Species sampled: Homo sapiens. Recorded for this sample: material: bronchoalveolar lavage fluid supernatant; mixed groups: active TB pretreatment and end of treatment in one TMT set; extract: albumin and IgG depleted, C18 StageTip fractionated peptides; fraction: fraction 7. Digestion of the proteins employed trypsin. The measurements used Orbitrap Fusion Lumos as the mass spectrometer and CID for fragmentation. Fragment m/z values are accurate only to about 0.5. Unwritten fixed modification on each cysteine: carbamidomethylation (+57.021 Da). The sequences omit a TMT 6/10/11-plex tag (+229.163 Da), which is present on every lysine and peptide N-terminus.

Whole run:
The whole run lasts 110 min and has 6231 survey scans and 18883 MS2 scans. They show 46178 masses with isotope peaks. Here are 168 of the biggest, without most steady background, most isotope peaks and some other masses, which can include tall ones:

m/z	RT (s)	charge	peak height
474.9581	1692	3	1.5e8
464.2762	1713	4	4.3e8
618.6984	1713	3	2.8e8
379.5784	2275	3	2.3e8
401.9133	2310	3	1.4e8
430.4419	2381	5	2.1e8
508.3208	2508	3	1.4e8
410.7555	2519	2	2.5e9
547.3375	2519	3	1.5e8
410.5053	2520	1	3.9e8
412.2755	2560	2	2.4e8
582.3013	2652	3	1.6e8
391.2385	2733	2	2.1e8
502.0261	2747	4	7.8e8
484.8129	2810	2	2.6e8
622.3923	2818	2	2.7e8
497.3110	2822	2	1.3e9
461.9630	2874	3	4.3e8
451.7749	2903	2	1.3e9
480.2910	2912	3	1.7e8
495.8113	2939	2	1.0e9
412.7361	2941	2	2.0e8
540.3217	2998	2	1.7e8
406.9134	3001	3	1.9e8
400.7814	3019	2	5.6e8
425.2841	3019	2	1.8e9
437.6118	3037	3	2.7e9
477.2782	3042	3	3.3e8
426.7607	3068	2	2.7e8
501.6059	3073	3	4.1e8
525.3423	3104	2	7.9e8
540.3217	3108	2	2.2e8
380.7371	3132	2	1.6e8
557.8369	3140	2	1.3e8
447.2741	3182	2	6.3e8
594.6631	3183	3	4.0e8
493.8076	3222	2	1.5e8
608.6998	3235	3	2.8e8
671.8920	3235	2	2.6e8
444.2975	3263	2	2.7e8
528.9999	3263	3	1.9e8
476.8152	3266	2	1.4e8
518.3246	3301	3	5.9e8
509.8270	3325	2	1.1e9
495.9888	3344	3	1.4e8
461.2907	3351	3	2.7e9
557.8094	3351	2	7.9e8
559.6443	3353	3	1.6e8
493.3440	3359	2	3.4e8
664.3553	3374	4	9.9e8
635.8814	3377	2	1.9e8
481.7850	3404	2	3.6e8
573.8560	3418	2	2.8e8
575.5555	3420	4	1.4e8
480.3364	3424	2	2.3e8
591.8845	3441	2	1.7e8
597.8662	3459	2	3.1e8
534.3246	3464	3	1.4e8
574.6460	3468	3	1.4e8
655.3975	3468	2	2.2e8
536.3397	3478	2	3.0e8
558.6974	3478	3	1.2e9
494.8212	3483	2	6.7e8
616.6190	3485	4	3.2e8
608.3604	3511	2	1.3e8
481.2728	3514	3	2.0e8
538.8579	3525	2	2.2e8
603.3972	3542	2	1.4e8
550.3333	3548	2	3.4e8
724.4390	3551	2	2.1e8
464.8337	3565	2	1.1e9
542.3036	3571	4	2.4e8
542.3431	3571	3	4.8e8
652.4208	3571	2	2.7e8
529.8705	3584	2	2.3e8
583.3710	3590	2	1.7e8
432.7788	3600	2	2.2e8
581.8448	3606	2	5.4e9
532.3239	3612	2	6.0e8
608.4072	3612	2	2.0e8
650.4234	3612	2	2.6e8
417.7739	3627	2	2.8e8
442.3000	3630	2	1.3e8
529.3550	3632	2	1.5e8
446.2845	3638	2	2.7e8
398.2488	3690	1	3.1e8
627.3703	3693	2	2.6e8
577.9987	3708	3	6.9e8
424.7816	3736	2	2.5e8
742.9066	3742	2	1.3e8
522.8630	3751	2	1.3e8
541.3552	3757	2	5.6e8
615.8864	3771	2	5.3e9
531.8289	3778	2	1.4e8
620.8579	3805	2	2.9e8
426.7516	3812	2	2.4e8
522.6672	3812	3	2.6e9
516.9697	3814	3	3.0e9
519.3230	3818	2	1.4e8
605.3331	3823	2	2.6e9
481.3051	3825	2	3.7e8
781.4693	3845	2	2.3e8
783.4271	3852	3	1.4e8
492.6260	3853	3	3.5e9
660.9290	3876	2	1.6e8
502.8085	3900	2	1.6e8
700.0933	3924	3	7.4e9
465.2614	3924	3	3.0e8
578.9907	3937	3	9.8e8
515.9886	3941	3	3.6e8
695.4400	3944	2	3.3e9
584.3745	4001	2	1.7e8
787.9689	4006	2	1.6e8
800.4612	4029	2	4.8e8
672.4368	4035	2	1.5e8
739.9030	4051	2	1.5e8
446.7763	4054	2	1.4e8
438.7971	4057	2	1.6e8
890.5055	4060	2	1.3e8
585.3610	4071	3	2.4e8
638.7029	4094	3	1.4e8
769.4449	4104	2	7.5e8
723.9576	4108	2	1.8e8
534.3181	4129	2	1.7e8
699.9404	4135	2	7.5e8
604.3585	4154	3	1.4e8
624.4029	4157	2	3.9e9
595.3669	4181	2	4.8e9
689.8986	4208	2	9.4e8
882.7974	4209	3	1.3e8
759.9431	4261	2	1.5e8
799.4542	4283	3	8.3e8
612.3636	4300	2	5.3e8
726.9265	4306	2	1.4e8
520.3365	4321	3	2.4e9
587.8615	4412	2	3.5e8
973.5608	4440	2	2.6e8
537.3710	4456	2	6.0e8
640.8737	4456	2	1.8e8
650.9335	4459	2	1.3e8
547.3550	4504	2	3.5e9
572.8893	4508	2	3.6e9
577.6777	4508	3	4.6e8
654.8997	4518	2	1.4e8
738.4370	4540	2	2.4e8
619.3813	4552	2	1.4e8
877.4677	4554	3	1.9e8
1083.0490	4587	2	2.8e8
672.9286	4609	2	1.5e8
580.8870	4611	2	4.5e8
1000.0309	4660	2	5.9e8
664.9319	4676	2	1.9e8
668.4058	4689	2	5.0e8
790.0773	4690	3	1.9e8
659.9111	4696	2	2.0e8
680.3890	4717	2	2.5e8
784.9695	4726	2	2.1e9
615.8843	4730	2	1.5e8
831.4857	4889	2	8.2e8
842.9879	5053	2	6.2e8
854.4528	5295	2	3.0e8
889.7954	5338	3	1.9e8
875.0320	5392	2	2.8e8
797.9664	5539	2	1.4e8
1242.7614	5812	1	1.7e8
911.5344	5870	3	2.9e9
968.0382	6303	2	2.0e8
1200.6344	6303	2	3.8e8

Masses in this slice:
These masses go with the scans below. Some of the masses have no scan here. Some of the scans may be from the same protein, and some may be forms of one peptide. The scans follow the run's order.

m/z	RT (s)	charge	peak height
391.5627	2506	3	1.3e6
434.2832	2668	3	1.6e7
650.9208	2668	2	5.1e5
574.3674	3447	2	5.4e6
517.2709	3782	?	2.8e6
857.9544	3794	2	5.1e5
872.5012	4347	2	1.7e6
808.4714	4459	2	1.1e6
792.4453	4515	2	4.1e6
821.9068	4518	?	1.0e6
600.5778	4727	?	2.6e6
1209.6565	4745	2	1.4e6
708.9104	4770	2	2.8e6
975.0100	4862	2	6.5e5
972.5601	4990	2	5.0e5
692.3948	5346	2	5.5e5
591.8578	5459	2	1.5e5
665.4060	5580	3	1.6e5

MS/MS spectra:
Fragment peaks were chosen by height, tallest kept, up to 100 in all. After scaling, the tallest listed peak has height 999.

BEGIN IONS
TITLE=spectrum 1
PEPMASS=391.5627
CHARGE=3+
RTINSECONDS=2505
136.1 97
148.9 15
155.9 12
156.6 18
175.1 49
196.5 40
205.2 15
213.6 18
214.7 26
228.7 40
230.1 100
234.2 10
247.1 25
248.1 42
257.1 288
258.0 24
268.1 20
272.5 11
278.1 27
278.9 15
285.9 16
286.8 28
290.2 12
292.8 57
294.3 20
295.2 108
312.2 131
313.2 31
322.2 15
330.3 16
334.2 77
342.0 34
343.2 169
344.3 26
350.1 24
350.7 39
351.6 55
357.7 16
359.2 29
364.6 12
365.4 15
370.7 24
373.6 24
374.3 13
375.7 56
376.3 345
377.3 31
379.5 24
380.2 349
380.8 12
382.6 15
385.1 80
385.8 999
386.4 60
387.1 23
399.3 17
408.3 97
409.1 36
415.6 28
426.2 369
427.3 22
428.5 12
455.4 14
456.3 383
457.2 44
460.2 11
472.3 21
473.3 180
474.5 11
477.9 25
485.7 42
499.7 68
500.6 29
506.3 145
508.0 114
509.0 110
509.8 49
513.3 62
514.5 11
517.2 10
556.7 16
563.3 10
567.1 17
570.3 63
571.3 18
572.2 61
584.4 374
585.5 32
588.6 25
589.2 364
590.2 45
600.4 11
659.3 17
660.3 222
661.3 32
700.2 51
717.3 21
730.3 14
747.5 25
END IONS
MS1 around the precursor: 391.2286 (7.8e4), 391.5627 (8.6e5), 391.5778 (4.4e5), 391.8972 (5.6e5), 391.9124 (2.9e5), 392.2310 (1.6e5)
Marked peaks: [(175.1, "y1"), (312.2, "y2"), (426.2, "y3"), (589.2, "y4"), (717.3, "y5"), (359.2, "y5^2+"), (343.2, "b1"), (456.3, "b2"), (584.4, "b3"), (747.5, "b4"), (408.3, "y3-18"), (295.2, "y4^2+ or y2-17"), (385.8, "parent-18^3+"), (136.1, "imm(Y)"), (409.1, "y3-18 isotope"), (427.3, "y3 isotope"), (457.2, "b2 isotope"), (585.5, "b3 isotope"), (590.2, "y4 isotope")]
ID: LLQYNHR
Estimated probability: 99%
Runners-up: none found
Protein: Galectin-3 (LGALS3, P17931)

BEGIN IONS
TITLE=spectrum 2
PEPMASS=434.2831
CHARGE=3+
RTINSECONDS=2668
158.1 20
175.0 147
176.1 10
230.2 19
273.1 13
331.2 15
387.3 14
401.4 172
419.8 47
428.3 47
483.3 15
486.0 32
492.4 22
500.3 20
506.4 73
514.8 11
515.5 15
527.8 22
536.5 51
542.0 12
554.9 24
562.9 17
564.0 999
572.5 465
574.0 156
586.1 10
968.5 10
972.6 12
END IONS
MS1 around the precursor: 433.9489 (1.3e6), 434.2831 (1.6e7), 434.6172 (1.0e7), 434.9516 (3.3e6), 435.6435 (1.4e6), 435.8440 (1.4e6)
Marked peaks: [(175.0, "y1"), (500.3, "y4"), (486.0, "y6^2+"), (401.4, "b3^2+"), (506.4, "b5^2+"), (564.0, "b6^2+"), (554.9, "b6-18^2+"), (428.3, "parent-18^3+")]
ID: TIKPLDR
Estimated probability: 98%
Runners-up: none found
Protein: Transketolase (TKT, P29401)

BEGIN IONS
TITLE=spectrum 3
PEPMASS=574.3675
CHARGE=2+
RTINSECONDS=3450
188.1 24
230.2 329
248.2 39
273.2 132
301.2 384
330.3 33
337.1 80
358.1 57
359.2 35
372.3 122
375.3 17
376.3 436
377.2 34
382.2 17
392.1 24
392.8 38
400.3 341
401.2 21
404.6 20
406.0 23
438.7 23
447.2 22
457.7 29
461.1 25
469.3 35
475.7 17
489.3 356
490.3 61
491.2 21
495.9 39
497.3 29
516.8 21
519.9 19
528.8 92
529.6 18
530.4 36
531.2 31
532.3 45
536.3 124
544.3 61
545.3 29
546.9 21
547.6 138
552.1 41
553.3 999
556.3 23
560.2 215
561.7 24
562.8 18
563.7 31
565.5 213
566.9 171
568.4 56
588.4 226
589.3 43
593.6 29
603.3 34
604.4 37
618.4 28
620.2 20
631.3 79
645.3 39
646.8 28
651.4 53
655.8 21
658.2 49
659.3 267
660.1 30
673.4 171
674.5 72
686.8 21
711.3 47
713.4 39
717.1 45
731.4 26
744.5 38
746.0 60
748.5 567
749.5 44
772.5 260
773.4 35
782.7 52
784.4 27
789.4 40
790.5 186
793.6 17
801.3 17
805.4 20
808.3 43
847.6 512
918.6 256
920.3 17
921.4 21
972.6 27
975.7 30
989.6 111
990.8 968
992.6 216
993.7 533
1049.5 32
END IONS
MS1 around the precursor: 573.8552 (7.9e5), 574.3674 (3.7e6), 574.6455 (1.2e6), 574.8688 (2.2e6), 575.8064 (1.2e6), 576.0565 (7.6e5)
Marked peaks: [(376.3, "y1"), (588.4, "y3"), (659.3, "y4"), (790.5, "y5"), (847.6, "y6"), (301.2, "b1"), (489.3, "b3"), (560.2, "b4"), (673.4, "b5"), (772.5, "b6"), (273.2, "a1"), (532.3, "a4"), (744.5, "a6"), (565.5, "parent-18^2+"), (377.2, "y1 isotope"), (490.3, "b3 isotope"), (589.3, "y3 isotope"), (660.1, "y4 isotope"), (674.5, "b5 isotope")]
ID: AGMAIVK
Estimated probability: 98%
Runners-up: none found
Protein: Transcription intermediary factor 1-beta (TRIM28, Q13263)

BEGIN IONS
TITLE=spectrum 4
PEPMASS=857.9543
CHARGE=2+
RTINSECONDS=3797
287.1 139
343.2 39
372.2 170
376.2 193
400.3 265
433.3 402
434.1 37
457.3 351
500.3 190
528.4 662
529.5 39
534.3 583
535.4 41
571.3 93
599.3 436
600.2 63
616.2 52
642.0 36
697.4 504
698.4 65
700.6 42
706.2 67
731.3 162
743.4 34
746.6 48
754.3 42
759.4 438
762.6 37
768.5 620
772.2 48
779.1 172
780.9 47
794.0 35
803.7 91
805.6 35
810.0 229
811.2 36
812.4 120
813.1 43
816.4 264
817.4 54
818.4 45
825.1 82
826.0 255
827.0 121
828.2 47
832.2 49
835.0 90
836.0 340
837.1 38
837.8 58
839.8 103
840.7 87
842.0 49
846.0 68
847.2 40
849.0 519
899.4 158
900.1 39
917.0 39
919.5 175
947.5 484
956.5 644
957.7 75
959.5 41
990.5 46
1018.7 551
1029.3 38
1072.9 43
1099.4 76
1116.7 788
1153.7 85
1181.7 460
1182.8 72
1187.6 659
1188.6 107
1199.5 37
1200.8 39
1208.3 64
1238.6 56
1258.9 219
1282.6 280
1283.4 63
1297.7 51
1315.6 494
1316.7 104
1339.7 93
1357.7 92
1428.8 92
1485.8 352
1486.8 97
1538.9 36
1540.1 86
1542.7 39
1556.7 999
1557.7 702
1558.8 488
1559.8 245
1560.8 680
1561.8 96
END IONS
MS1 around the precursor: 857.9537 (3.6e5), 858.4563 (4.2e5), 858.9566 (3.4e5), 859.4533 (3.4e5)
Marked peaks: [(376.2, "y1"), (433.3, "y2"), (534.3, "y3"), (697.4, "y4"), (768.5, "y5"), (899.4, "y6"), (956.5, "y7"), (1116.7, "y8"), (1187.6, "y9"), (1315.6, "y11"), (1428.8, "y12"), (287.1, "b1"), (400.3, "b2"), (457.3, "b3"), (528.4, "b4"), (599.3, "b5"), (759.4, "b6"), (816.4, "b7"), (947.5, "b8"), (1181.7, "b10"), (1282.6, "b11"), (1339.7, "b12"), (1099.4, "y8-17"), (1297.7, "y11-18"), (372.2, "a2"), (500.3, "a4"), (571.3, "a5"), (919.5, "a8"), (990.5, "a9"), (849.0, "parent-18^2+"), (434.1, "y2 isotope"), (529.5, "b4 isotope"), (535.4, "y3 isotope"), (600.2, "b5 isotope"), (698.4, "y4 isotope"), (817.4, "b7 isotope"), (957.7, "y7 isotope"), (1182.8, "b10 isotope"), (1188.6, "y9 isotope"), (1316.7, "y11 isotope")]
ID: GLGAACGMAYTGK
Estimated probability: 99%
Runners-up: none found
Protein: Transketolase (TKT, P29401)

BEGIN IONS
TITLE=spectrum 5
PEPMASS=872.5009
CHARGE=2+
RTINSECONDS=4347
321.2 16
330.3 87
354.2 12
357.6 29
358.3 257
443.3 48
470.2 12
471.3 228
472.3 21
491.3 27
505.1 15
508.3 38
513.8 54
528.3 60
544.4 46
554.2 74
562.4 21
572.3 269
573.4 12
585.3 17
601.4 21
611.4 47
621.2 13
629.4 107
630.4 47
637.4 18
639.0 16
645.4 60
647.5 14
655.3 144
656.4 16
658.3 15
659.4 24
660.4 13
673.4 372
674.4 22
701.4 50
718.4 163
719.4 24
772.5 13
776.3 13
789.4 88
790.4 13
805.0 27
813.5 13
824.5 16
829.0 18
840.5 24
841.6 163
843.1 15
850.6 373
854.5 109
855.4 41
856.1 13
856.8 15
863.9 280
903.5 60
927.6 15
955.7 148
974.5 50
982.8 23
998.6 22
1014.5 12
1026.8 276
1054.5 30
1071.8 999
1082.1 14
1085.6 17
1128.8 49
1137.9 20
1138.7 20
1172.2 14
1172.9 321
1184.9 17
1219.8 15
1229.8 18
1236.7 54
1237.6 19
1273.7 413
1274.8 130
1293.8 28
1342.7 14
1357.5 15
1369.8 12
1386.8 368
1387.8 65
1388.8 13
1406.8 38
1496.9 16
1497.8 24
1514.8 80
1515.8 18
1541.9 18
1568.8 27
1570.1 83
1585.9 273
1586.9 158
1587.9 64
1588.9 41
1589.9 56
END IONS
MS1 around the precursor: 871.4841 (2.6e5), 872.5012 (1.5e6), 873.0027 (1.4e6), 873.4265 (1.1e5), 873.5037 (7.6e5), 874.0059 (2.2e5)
Marked peaks: [(508.3, "y4"), (718.4, "y6"), (789.4, "y7"), (903.5, "y8"), (974.5, "y9"), (1071.8, "y10"), (1172.9, "y11"), (1273.7, "y12"), (1386.8, "y13"), (358.3, "b1"), (471.3, "b2"), (572.3, "b3"), (673.4, "b4"), (841.6, "b6"), (955.7, "b7"), (1026.8, "b8"), (1236.7, "b10"), (1293.8, "b11"), (1406.8, "b12"), (1570.1, "b13"), (491.3, "y4-17"), (701.4, "y6-17"), (1054.5, "y10-17"), (554.2, "b3-18"), (655.3, "b4-18"), (330.3, "a1"), (443.3, "a2"), (544.4, "a3"), (645.4, "a4"), (998.6, "a8"), (472.3, "b2 isotope"), (573.4, "b3 isotope"), (674.4, "b4 isotope"), (719.4, "y6 isotope"), (790.4, "y7 isotope"), (1237.6, "b10 isotope"), (1274.8, "y12 isotope"), (1387.8, "y13 isotope")]
ID: QLTTPANAPIGLYR
Estimated probability: 99%
Runners-up: none found
Protein: Protein-glutamine gamma-glutamyltransferase 2 (TGM2, P21980)

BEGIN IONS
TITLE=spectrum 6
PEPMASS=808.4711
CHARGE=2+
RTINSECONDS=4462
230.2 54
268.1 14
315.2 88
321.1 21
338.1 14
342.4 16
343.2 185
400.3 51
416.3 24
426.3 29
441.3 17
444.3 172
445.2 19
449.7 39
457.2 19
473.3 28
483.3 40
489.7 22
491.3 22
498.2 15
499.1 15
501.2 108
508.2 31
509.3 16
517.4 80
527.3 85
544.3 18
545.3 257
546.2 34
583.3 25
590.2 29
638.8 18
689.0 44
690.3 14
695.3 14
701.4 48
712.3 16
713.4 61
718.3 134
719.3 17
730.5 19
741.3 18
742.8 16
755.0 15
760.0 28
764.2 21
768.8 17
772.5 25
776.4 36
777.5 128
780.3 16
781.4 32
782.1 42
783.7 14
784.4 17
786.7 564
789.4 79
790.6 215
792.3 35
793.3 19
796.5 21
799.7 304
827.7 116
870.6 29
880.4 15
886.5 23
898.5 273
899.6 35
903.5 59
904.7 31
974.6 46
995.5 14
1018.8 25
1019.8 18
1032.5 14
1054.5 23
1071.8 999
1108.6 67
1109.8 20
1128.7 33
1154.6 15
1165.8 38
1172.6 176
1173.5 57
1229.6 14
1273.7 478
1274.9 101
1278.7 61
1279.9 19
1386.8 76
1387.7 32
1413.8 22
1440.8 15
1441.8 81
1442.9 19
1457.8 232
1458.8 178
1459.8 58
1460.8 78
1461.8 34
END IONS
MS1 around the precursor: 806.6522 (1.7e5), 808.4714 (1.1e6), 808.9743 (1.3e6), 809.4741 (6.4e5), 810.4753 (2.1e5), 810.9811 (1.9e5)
Compared with scan 5, the neutral mass is about 128.06 Da lighter. The peaks in common include scan 5's y4, y6, y7, y8, y9, y10, y11 and y12. Moved by the same mass: scan 5's b2 to 343.2 (b1 here), b3 to 444.3 (b2 here), b4 to 545.3 (b3 here), b6 to 713.4 (b5 here), b7 to 827.7 (b6 here).
Marked peaks: [(338.1, "y2"), (508.2, "y4"), (718.3, "y6"), (789.4, "y7"), (903.5, "y8"), (974.6, "y9"), (1071.8, "y10"), (1172.6, "y11"), (1273.7, "y12"), (343.2, "b1"), (444.3, "b2"), (545.3, "b3"), (713.4, "b5"), (827.7, "b6"), (898.5, "b7"), (1108.6, "b9"), (1165.8, "b10"), (1278.7, "b11"), (1441.8, "b12"), (321.1, "y2-17"), (491.3, "y4-17"), (701.4, "y6-17"), (886.5, "y8-17"), (1054.5, "y10-17"), (426.3, "b2-18"), (527.3, "b3-18"), (315.2, "a1"), (416.3, "a2"), (517.4, "a3"), (870.6, "a7"), (1413.8, "a12"), (799.7, "parent-18^2+"), (445.2, "b2 isotope"), (546.2, "b3 isotope"), (719.3, "y6 isotope"), (899.6, "b7 isotope"), (1109.8, "b9 isotope"), (1173.5, "y11 isotope"), (1279.9, "b11 isotope"), (1442.9, "b12 isotope")]
ID: LTTPANAPIGLYR
Estimated probability: 99%
Runners-up: none found
Protein: Protein-glutamine gamma-glutamyltransferase 2 (TGM2, P21980)

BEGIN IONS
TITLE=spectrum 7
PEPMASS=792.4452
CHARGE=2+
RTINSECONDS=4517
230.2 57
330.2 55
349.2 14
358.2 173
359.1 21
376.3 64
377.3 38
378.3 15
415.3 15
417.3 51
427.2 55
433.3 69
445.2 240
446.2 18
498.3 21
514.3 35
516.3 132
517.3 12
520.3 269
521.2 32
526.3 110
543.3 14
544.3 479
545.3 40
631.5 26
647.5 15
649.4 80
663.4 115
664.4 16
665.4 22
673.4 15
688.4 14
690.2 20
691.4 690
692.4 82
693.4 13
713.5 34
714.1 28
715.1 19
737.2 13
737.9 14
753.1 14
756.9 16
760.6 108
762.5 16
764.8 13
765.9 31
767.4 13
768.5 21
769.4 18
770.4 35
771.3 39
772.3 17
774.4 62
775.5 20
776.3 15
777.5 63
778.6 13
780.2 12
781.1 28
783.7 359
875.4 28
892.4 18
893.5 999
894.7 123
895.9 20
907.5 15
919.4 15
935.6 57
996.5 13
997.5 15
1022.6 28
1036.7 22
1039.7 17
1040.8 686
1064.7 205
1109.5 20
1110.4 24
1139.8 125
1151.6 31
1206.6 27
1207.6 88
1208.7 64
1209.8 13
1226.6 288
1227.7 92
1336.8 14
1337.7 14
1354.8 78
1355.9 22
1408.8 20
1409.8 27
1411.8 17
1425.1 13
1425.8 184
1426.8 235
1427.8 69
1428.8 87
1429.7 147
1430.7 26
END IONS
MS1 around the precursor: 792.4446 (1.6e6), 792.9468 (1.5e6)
Marked peaks: [(376.3, "y1"), (433.3, "y2"), (520.3, "y3"), (649.4, "y4"), (893.5, "y6"), (1040.8, "y7"), (1139.8, "y8"), (1226.6, "y9"), (358.2, "b1"), (445.2, "b2"), (544.3, "b3"), (691.4, "b4"), (935.6, "b6"), (1064.7, "b7"), (1151.6, "b8"), (875.4, "y6-18"), (1022.6, "y7-18"), (427.2, "b2-18"), (526.3, "b3-18"), (770.4, "b5-18"), (771.3, "b5-17"), (330.2, "a1"), (417.3, "a2"), (516.3, "a3"), (663.4, "a4"), (783.7, "parent-18^2+"), (359.1, "b1 isotope"), (446.2, "b2 isotope"), (521.2, "y3 isotope"), (545.3, "b3 isotope"), (692.4, "b4 isotope"), (772.3, "b5-17 isotope"), (894.7, "y6 isotope"), (1227.7, "y9 isotope")]
ID: QSVFPFESGK
Estimated probability: 99%
Runners-up: none found
Protein: Galectin-3 (LGALS3, P17931)

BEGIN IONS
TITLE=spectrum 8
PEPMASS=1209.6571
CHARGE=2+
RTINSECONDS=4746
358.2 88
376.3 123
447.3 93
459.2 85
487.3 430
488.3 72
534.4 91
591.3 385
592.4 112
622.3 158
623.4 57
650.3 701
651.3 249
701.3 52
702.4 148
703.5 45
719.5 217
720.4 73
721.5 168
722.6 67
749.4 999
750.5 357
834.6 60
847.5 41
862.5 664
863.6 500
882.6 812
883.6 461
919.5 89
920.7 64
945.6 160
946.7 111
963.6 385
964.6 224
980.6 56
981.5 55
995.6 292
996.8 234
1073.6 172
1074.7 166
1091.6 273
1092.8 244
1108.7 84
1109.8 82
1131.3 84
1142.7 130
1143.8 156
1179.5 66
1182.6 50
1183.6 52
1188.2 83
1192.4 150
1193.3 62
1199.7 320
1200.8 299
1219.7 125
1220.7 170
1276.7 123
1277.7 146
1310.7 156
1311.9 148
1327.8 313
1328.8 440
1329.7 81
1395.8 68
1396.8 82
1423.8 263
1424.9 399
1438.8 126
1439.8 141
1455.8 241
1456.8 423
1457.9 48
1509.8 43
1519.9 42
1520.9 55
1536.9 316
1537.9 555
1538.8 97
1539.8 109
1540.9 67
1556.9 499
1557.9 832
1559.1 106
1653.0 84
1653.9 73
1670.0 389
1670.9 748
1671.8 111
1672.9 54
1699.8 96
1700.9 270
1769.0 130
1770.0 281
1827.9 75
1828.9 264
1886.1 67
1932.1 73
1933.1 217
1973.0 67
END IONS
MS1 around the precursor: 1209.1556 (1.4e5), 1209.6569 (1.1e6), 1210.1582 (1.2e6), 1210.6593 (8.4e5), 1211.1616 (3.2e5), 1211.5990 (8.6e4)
Marked peaks: [(376.3, "y1"), (447.3, "y2"), (534.4, "y3"), (591.3, "y4"), (719.5, "y5"), (882.6, "y6"), (995.6, "y7"), (1142.7, "y8"), (1199.7, "y9"), (1327.8, "y10"), (1455.8, "y11"), (1556.9, "y12"), (1670.0, "y13"), (1769.0, "y14"), (1932.1, "y15"), (358.2, "b1"), (487.3, "b2"), (650.3, "b3"), (749.4, "b4"), (862.5, "b5"), (963.6, "b6"), (1091.6, "b7"), (1219.7, "b8"), (1276.7, "b9"), (1423.8, "b10"), (1536.9, "b11"), (1699.8, "b12"), (1827.9, "b13"), (701.3, "y5-18"), (702.4, "y5-17"), (1182.6, "y9-17"), (1310.7, "y10-17"), (1438.8, "y11-17"), (1539.8, "y12-17"), (1653.0, "y13-17"), (945.6, "b6-18"), (1073.6, "b7-18"), (1519.9, "b11-17"), (459.2, "a2"), (622.3, "a3"), (721.5, "a4"), (834.6, "a5"), (1395.8, "a10"), (488.3, "b2 isotope"), (592.4, "y4 isotope"), (651.3, "b3 isotope"), (703.5, "y5-17 isotope"), (720.4, "y5 isotope"), (750.5, "b4 isotope"), (883.6, "y6 isotope"), (946.7, "b6-18 isotope"), (964.6, "b6 isotope"), (996.8, "y7 isotope"), (1311.9, "y10-17 isotope"), (1439.8, "y11-17 isotope"), (1540.9, "y12-17 isotope"), (1653.9, "y13-17 isotope")]
ID: QEYVLTQQGFIYQGSAK
Estimated probability: 99%
Runners-up: none found
Protein: Protein-glutamine gamma-glutamyltransferase 2 (TGM2, P21980)

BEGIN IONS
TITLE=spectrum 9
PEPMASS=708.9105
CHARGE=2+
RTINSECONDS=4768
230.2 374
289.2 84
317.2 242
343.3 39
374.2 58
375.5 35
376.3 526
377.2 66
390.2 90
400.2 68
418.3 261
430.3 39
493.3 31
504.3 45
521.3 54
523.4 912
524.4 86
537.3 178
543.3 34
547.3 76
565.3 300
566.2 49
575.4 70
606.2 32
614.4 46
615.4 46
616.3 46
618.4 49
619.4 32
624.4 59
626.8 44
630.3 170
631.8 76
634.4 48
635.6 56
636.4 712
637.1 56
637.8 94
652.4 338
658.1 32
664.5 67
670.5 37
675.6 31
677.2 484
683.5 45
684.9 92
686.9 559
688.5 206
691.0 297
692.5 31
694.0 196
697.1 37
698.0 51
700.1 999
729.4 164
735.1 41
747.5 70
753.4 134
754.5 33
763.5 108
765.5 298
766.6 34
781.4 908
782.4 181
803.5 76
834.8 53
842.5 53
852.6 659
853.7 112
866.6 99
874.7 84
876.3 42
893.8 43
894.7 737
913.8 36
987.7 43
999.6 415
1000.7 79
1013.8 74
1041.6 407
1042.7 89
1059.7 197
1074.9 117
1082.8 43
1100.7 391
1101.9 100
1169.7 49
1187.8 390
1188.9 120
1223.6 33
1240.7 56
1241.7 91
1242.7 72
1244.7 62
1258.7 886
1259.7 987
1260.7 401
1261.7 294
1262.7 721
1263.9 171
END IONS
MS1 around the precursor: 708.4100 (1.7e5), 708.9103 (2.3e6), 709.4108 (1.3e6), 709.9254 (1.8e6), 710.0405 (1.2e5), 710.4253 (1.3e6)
Marked peaks: [(376.3, "y1"), (523.4, "y2"), (636.4, "y3"), (765.5, "y4"), (852.6, "y5"), (999.6, "y6"), (1100.7, "y7"), (317.2, "b1"), (418.3, "b2"), (565.3, "b3"), (652.4, "b4"), (781.4, "b5"), (1041.6, "b7"), (618.4, "y3-18"), (747.5, "y4-18"), (400.2, "b2-18"), (547.3, "b3-18"), (634.4, "b4-18"), (763.5, "b5-18"), (289.2, "a1"), (390.2, "a2"), (537.3, "a3"), (624.4, "a4"), (700.1, "parent-18^2+"), (377.2, "y1 isotope"), (524.4, "y2 isotope"), (566.2, "b3 isotope"), (766.6, "y4 isotope"), (782.4, "b5 isotope"), (853.7, "y5 isotope"), (1000.7, "y6 isotope"), (1042.7, "b7 isotope")]
ID: STFSEIFK
Estimated probability: 99%
Runners-up: none found
Protein: Transketolase (TKT, P29401)

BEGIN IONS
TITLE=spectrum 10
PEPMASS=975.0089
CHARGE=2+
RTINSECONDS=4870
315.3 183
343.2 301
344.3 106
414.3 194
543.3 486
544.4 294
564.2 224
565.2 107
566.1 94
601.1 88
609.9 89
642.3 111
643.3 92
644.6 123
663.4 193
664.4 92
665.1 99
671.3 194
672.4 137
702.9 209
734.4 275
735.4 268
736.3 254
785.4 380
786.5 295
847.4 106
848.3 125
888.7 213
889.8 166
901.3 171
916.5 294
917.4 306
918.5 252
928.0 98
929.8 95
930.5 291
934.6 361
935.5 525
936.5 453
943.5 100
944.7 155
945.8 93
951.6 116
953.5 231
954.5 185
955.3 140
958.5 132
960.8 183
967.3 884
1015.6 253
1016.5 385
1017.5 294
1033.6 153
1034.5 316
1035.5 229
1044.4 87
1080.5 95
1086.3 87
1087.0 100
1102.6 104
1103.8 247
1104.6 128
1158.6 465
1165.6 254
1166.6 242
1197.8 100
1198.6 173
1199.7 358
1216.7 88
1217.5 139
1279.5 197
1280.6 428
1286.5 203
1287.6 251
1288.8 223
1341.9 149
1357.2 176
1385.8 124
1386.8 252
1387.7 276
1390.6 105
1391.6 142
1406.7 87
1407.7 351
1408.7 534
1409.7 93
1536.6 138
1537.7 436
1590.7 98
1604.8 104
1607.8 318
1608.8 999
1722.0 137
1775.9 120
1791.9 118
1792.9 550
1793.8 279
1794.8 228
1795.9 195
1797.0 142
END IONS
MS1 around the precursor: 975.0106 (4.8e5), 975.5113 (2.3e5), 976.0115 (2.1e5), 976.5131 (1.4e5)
Marked peaks: [(564.2, "y5"), (663.4, "y6"), (734.4, "y7"), (847.4, "y8"), (934.6, "y9"), (1033.6, "y10"), (1406.7, "y13"), (343.2, "b1"), (414.3, "b2"), (543.3, "b3"), (671.3, "b4"), (785.4, "b5"), (916.5, "b6"), (1015.6, "b7"), (1102.6, "b8"), (1286.5, "b10"), (1385.8, "b11"), (1197.8, "b9-18"), (1198.6, "b9-17"), (315.3, "a1"), (565.2, "y5 isotope"), (664.4, "y6 isotope")]
ID: IAEQNMVSIAVGCATR
Estimated probability: 99%
Runners-up: none found
Protein: Transketolase (TKT, P29401)

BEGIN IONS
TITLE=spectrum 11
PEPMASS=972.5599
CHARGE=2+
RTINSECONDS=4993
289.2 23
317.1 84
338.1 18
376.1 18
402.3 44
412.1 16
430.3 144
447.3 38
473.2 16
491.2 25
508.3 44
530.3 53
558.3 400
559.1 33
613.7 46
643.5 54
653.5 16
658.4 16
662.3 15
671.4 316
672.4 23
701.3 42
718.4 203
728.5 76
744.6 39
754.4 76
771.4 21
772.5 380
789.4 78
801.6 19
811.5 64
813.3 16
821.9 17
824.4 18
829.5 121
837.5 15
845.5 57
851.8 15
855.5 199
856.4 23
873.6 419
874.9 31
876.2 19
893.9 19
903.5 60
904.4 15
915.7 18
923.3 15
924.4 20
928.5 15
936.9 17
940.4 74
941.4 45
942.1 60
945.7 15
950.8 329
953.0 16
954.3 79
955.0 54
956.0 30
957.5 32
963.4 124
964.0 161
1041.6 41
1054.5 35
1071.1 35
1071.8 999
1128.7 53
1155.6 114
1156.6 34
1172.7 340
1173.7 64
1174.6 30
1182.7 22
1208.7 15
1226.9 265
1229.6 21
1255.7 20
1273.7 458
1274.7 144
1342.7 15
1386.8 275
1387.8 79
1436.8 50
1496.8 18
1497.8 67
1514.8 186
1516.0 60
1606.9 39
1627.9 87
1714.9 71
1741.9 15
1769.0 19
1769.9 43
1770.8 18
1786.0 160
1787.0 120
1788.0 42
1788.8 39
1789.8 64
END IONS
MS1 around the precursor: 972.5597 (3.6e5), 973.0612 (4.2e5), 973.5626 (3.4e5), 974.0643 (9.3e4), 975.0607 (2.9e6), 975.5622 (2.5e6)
Compared with scan 5, this peptide measures about 200.12 Da heavier. The peaks in common include scan 5's y4, y6, y7, y8, y10, y11, y12 and y13. Shifted by that mass: that scan's b1 to 558.3 (b3 here), b2 to 671.4 (b4 here), b3 to 772.5 (b5 here), b4 to 873.6 (b6 here), b6 to 1041.6 (b8 here).
Marked peaks: [(508.3, "y4"), (718.4, "y6"), (789.4, "y7"), (903.5, "y8"), (1071.8, "y10"), (1172.7, "y11"), (1273.7, "y12"), (1386.8, "y13"), (1514.8, "y14"), (1627.9, "y15"), (317.1, "b1"), (430.3, "b2"), (558.3, "b3"), (671.4, "b4"), (772.5, "b5"), (873.6, "b6"), (1041.6, "b8"), (1226.9, "b10"), (1436.8, "b12"), (1606.9, "b14"), (1769.9, "b15"), (491.2, "y4-17"), (771.4, "y7-18"), (957.5, "y9-17"), (1054.5, "y10-17"), (1255.7, "y12-18"), (1496.8, "y14-18"), (1497.8, "y14-17"), (653.5, "b4-18"), (754.4, "b5-18"), (855.5, "b6-18"), (1208.7, "b10-18"), (289.2, "a1"), (402.3, "a2"), (530.3, "a3"), (643.5, "a4"), (744.6, "a5"), (845.5, "a6"), (1155.6, "b9 or y11-17"), (963.4, "parent-18^2+"), (672.4, "b4 isotope"), (856.4, "b6-18 isotope"), (904.4, "y8 isotope"), (1173.7, "y11 isotope"), (1274.7, "y12 isotope"), (1387.8, "y13 isotope"), (1516.0, "y14 isotope"), (1770.8, "b15 isotope")]
ID: SLQLTTPANAPIGLYR
Estimated probability: 99%
Runners-up: none found
Protein: Protein-glutamine gamma-glutamyltransferase 2 (TGM2, P21980)

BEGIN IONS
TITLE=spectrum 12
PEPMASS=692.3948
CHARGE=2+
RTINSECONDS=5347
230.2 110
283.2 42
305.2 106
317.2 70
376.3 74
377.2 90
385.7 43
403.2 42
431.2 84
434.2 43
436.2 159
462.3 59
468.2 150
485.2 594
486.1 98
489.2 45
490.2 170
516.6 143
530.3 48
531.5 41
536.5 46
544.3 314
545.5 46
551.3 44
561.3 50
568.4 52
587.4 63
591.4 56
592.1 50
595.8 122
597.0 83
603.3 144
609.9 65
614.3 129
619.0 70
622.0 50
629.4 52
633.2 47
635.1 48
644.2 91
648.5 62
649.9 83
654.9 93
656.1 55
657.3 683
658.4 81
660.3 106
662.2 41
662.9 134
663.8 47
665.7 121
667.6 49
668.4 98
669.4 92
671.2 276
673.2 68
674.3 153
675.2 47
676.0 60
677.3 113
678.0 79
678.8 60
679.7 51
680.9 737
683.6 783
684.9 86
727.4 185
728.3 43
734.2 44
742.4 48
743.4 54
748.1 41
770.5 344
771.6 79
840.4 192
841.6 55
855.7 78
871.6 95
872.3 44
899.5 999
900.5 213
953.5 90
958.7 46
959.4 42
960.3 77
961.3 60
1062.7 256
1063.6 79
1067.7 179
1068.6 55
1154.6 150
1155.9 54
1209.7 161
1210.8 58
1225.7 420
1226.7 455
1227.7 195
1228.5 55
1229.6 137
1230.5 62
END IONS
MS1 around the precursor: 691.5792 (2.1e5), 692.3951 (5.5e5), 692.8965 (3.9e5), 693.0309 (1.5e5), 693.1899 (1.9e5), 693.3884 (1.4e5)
Marked peaks: [(485.2, "y3"), (614.3, "y4"), (727.4, "y5"), (840.4, "y6"), (953.5, "y7"), (1067.7, "y8"), (317.2, "b1"), (431.2, "b2"), (544.3, "b3"), (657.3, "b4"), (770.5, "b5"), (899.5, "b6"), (1062.7, "b7"), (1209.7, "b8"), (305.2, "y2-17"), (403.2, "a2"), (629.4, "a4"), (871.6, "a6"), (468.2, "y3-17 or y7-18^2+"), (683.6, "parent-18^2+"), (486.1, "y3 isotope"), (545.5, "b3 isotope"), (658.4, "b4 isotope"), (728.3, "y5 isotope"), (771.6, "b5 isotope"), (900.5, "b6 isotope"), (1063.6, "b7 isotope"), (1068.6, "y8 isotope"), (1210.8, "b8 isotope")]
ID: SNLLIEYFR
Estimated probability: 99%
Runners-up: none found
Protein: Protein-glutamine gamma-glutamyltransferase 2 (TGM2, P21980)

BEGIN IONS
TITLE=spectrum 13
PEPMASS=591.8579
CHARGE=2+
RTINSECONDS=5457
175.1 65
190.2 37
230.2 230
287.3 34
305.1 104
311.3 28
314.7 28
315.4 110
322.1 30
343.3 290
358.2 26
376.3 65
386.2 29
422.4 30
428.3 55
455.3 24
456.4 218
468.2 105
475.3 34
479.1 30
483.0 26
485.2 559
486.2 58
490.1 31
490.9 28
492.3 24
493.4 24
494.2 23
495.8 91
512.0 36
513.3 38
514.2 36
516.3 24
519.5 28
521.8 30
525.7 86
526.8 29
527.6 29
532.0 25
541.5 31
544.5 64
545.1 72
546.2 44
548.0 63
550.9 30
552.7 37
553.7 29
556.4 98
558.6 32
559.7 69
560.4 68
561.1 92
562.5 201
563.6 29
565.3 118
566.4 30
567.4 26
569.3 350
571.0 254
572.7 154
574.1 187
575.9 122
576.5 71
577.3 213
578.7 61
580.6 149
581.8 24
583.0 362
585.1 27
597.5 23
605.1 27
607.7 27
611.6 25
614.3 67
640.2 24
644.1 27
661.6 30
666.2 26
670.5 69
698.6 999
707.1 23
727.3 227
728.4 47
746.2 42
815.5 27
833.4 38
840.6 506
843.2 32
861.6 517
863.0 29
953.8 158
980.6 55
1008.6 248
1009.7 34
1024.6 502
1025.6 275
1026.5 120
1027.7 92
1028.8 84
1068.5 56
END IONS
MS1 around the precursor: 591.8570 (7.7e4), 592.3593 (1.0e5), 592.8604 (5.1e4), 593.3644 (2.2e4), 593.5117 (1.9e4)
Relative to scan 12, this peptide measures about 201.07 Da lighter. The peaks in common include that scan's y3, y4, y5 and y6. Moved by the same mass: that scan's b3 to 343.3 (b1 here), b4 to 456.4 (b2 here), b5 to 569.3 (b3 here), b6 to 698.6 (b4 here), b7 to 861.6 (b5 here).
Marked peaks: [(175.1, "y1"), (322.1, "y2"), (485.2, "y3"), (614.3, "y4"), (727.3, "y5"), (840.6, "y6"), (343.3, "b1"), (456.4, "b2"), (569.3, "b3"), (698.6, "b4"), (861.6, "b5"), (1008.6, "b6"), (305.1, "y2-17"), (468.2, "y3-17"), (315.4, "a1"), (541.5, "a3"), (583.0, "parent-18^2+"), (486.2, "y3 isotope"), (728.4, "y5 isotope"), (1009.7, "b6 isotope")]
ID: LLIEYFR
Estimated probability: 99%
Runners-up: none found
Protein: Protein-glutamine gamma-glutamyltransferase 2 (TGM2, P21980)

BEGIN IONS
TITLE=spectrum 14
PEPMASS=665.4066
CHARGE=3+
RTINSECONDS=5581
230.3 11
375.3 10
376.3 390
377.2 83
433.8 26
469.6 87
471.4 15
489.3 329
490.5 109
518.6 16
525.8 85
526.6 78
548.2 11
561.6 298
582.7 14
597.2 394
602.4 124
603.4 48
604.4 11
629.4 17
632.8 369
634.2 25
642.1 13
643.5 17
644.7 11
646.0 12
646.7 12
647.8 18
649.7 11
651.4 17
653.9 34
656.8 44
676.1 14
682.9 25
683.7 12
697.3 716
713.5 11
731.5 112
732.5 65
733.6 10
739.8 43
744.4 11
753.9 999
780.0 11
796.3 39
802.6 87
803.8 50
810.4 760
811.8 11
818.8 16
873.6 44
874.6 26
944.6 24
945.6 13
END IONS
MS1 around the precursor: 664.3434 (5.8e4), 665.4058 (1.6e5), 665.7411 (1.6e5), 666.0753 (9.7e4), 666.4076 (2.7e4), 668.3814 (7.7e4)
Marked peaks: [(376.3, "y1"), (489.3, "y2"), (602.4, "y3"), (731.5, "y4"), (802.6, "y5"), (873.6, "y6"), (944.6, "y7"), (433.8, "b6^2+"), (469.6, "b7^2+"), (525.8, "b8^2+"), (561.6, "b9^2+"), (597.2, "b10^2+"), (632.8, "b11^2+"), (697.3, "b12^2+"), (753.9, "b13^2+"), (810.4, "b14^2+"), (377.2, "y1 isotope"), (490.5, "y2 isotope"), (603.4, "y3 isotope"), (732.5, "y4 isotope"), (803.8, "y5 isotope"), (874.6, "y6 isotope"), (945.6, "y7 isotope")]
ID: GVTLHEALAAAELLK
Estimated probability: 99%
Runners-up: none found
Protein: Transketolase (TKT, P29401)

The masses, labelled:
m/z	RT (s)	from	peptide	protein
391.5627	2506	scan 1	LLQYNHR	LGALS3
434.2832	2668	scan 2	TIKPLDR	TKT
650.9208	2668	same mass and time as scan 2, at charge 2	TIKPLDR	TKT
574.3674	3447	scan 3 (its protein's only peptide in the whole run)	AGMAIVK	TRIM28 (rests on one peptide)
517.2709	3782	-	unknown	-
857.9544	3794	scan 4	GLGAACGMAYTGK	TKT
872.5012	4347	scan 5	QLTTPANAPIGLYR	TGM2
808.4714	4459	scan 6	LTTPANAPIGLYR	TGM2
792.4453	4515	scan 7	QSVFPFESGK	LGALS3
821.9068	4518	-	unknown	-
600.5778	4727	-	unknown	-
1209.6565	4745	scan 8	QEYVLTQQGFIYQGSAK	TGM2
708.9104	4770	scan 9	STFSEIFK	TKT
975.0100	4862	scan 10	IAEQNMVSIAVGCATR	TKT
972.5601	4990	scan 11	SLQLTTPANAPIGLYR	TGM2
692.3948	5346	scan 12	SNLLIEYFR	TGM2
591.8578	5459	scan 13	LLIEYFR	TGM2
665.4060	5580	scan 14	GVTLHEALAAAELLK	TKT

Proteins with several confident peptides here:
- Scans 1 and 7: 2 peptides of Galectin-3 (LGALS3, P17931). These scans cover residues 187-196 and 218-224 of its 250 residues.
- Scans 2, 4, 9, 10 and 14: 5 peptides of Transketolase (TKT, P29401). These scans cover residues 128-140, 345-352, 364-379, 509-523 and 536-542 of its 623 residues.
- Scans 5, 6, 8, 11, 12 and 13: 6 peptides of Protein-glutamine gamma-glutamyltransferase 2 (TGM2, P21980). These scans cover residues 101-116, 157-173 and 309-317 of its 687 residues.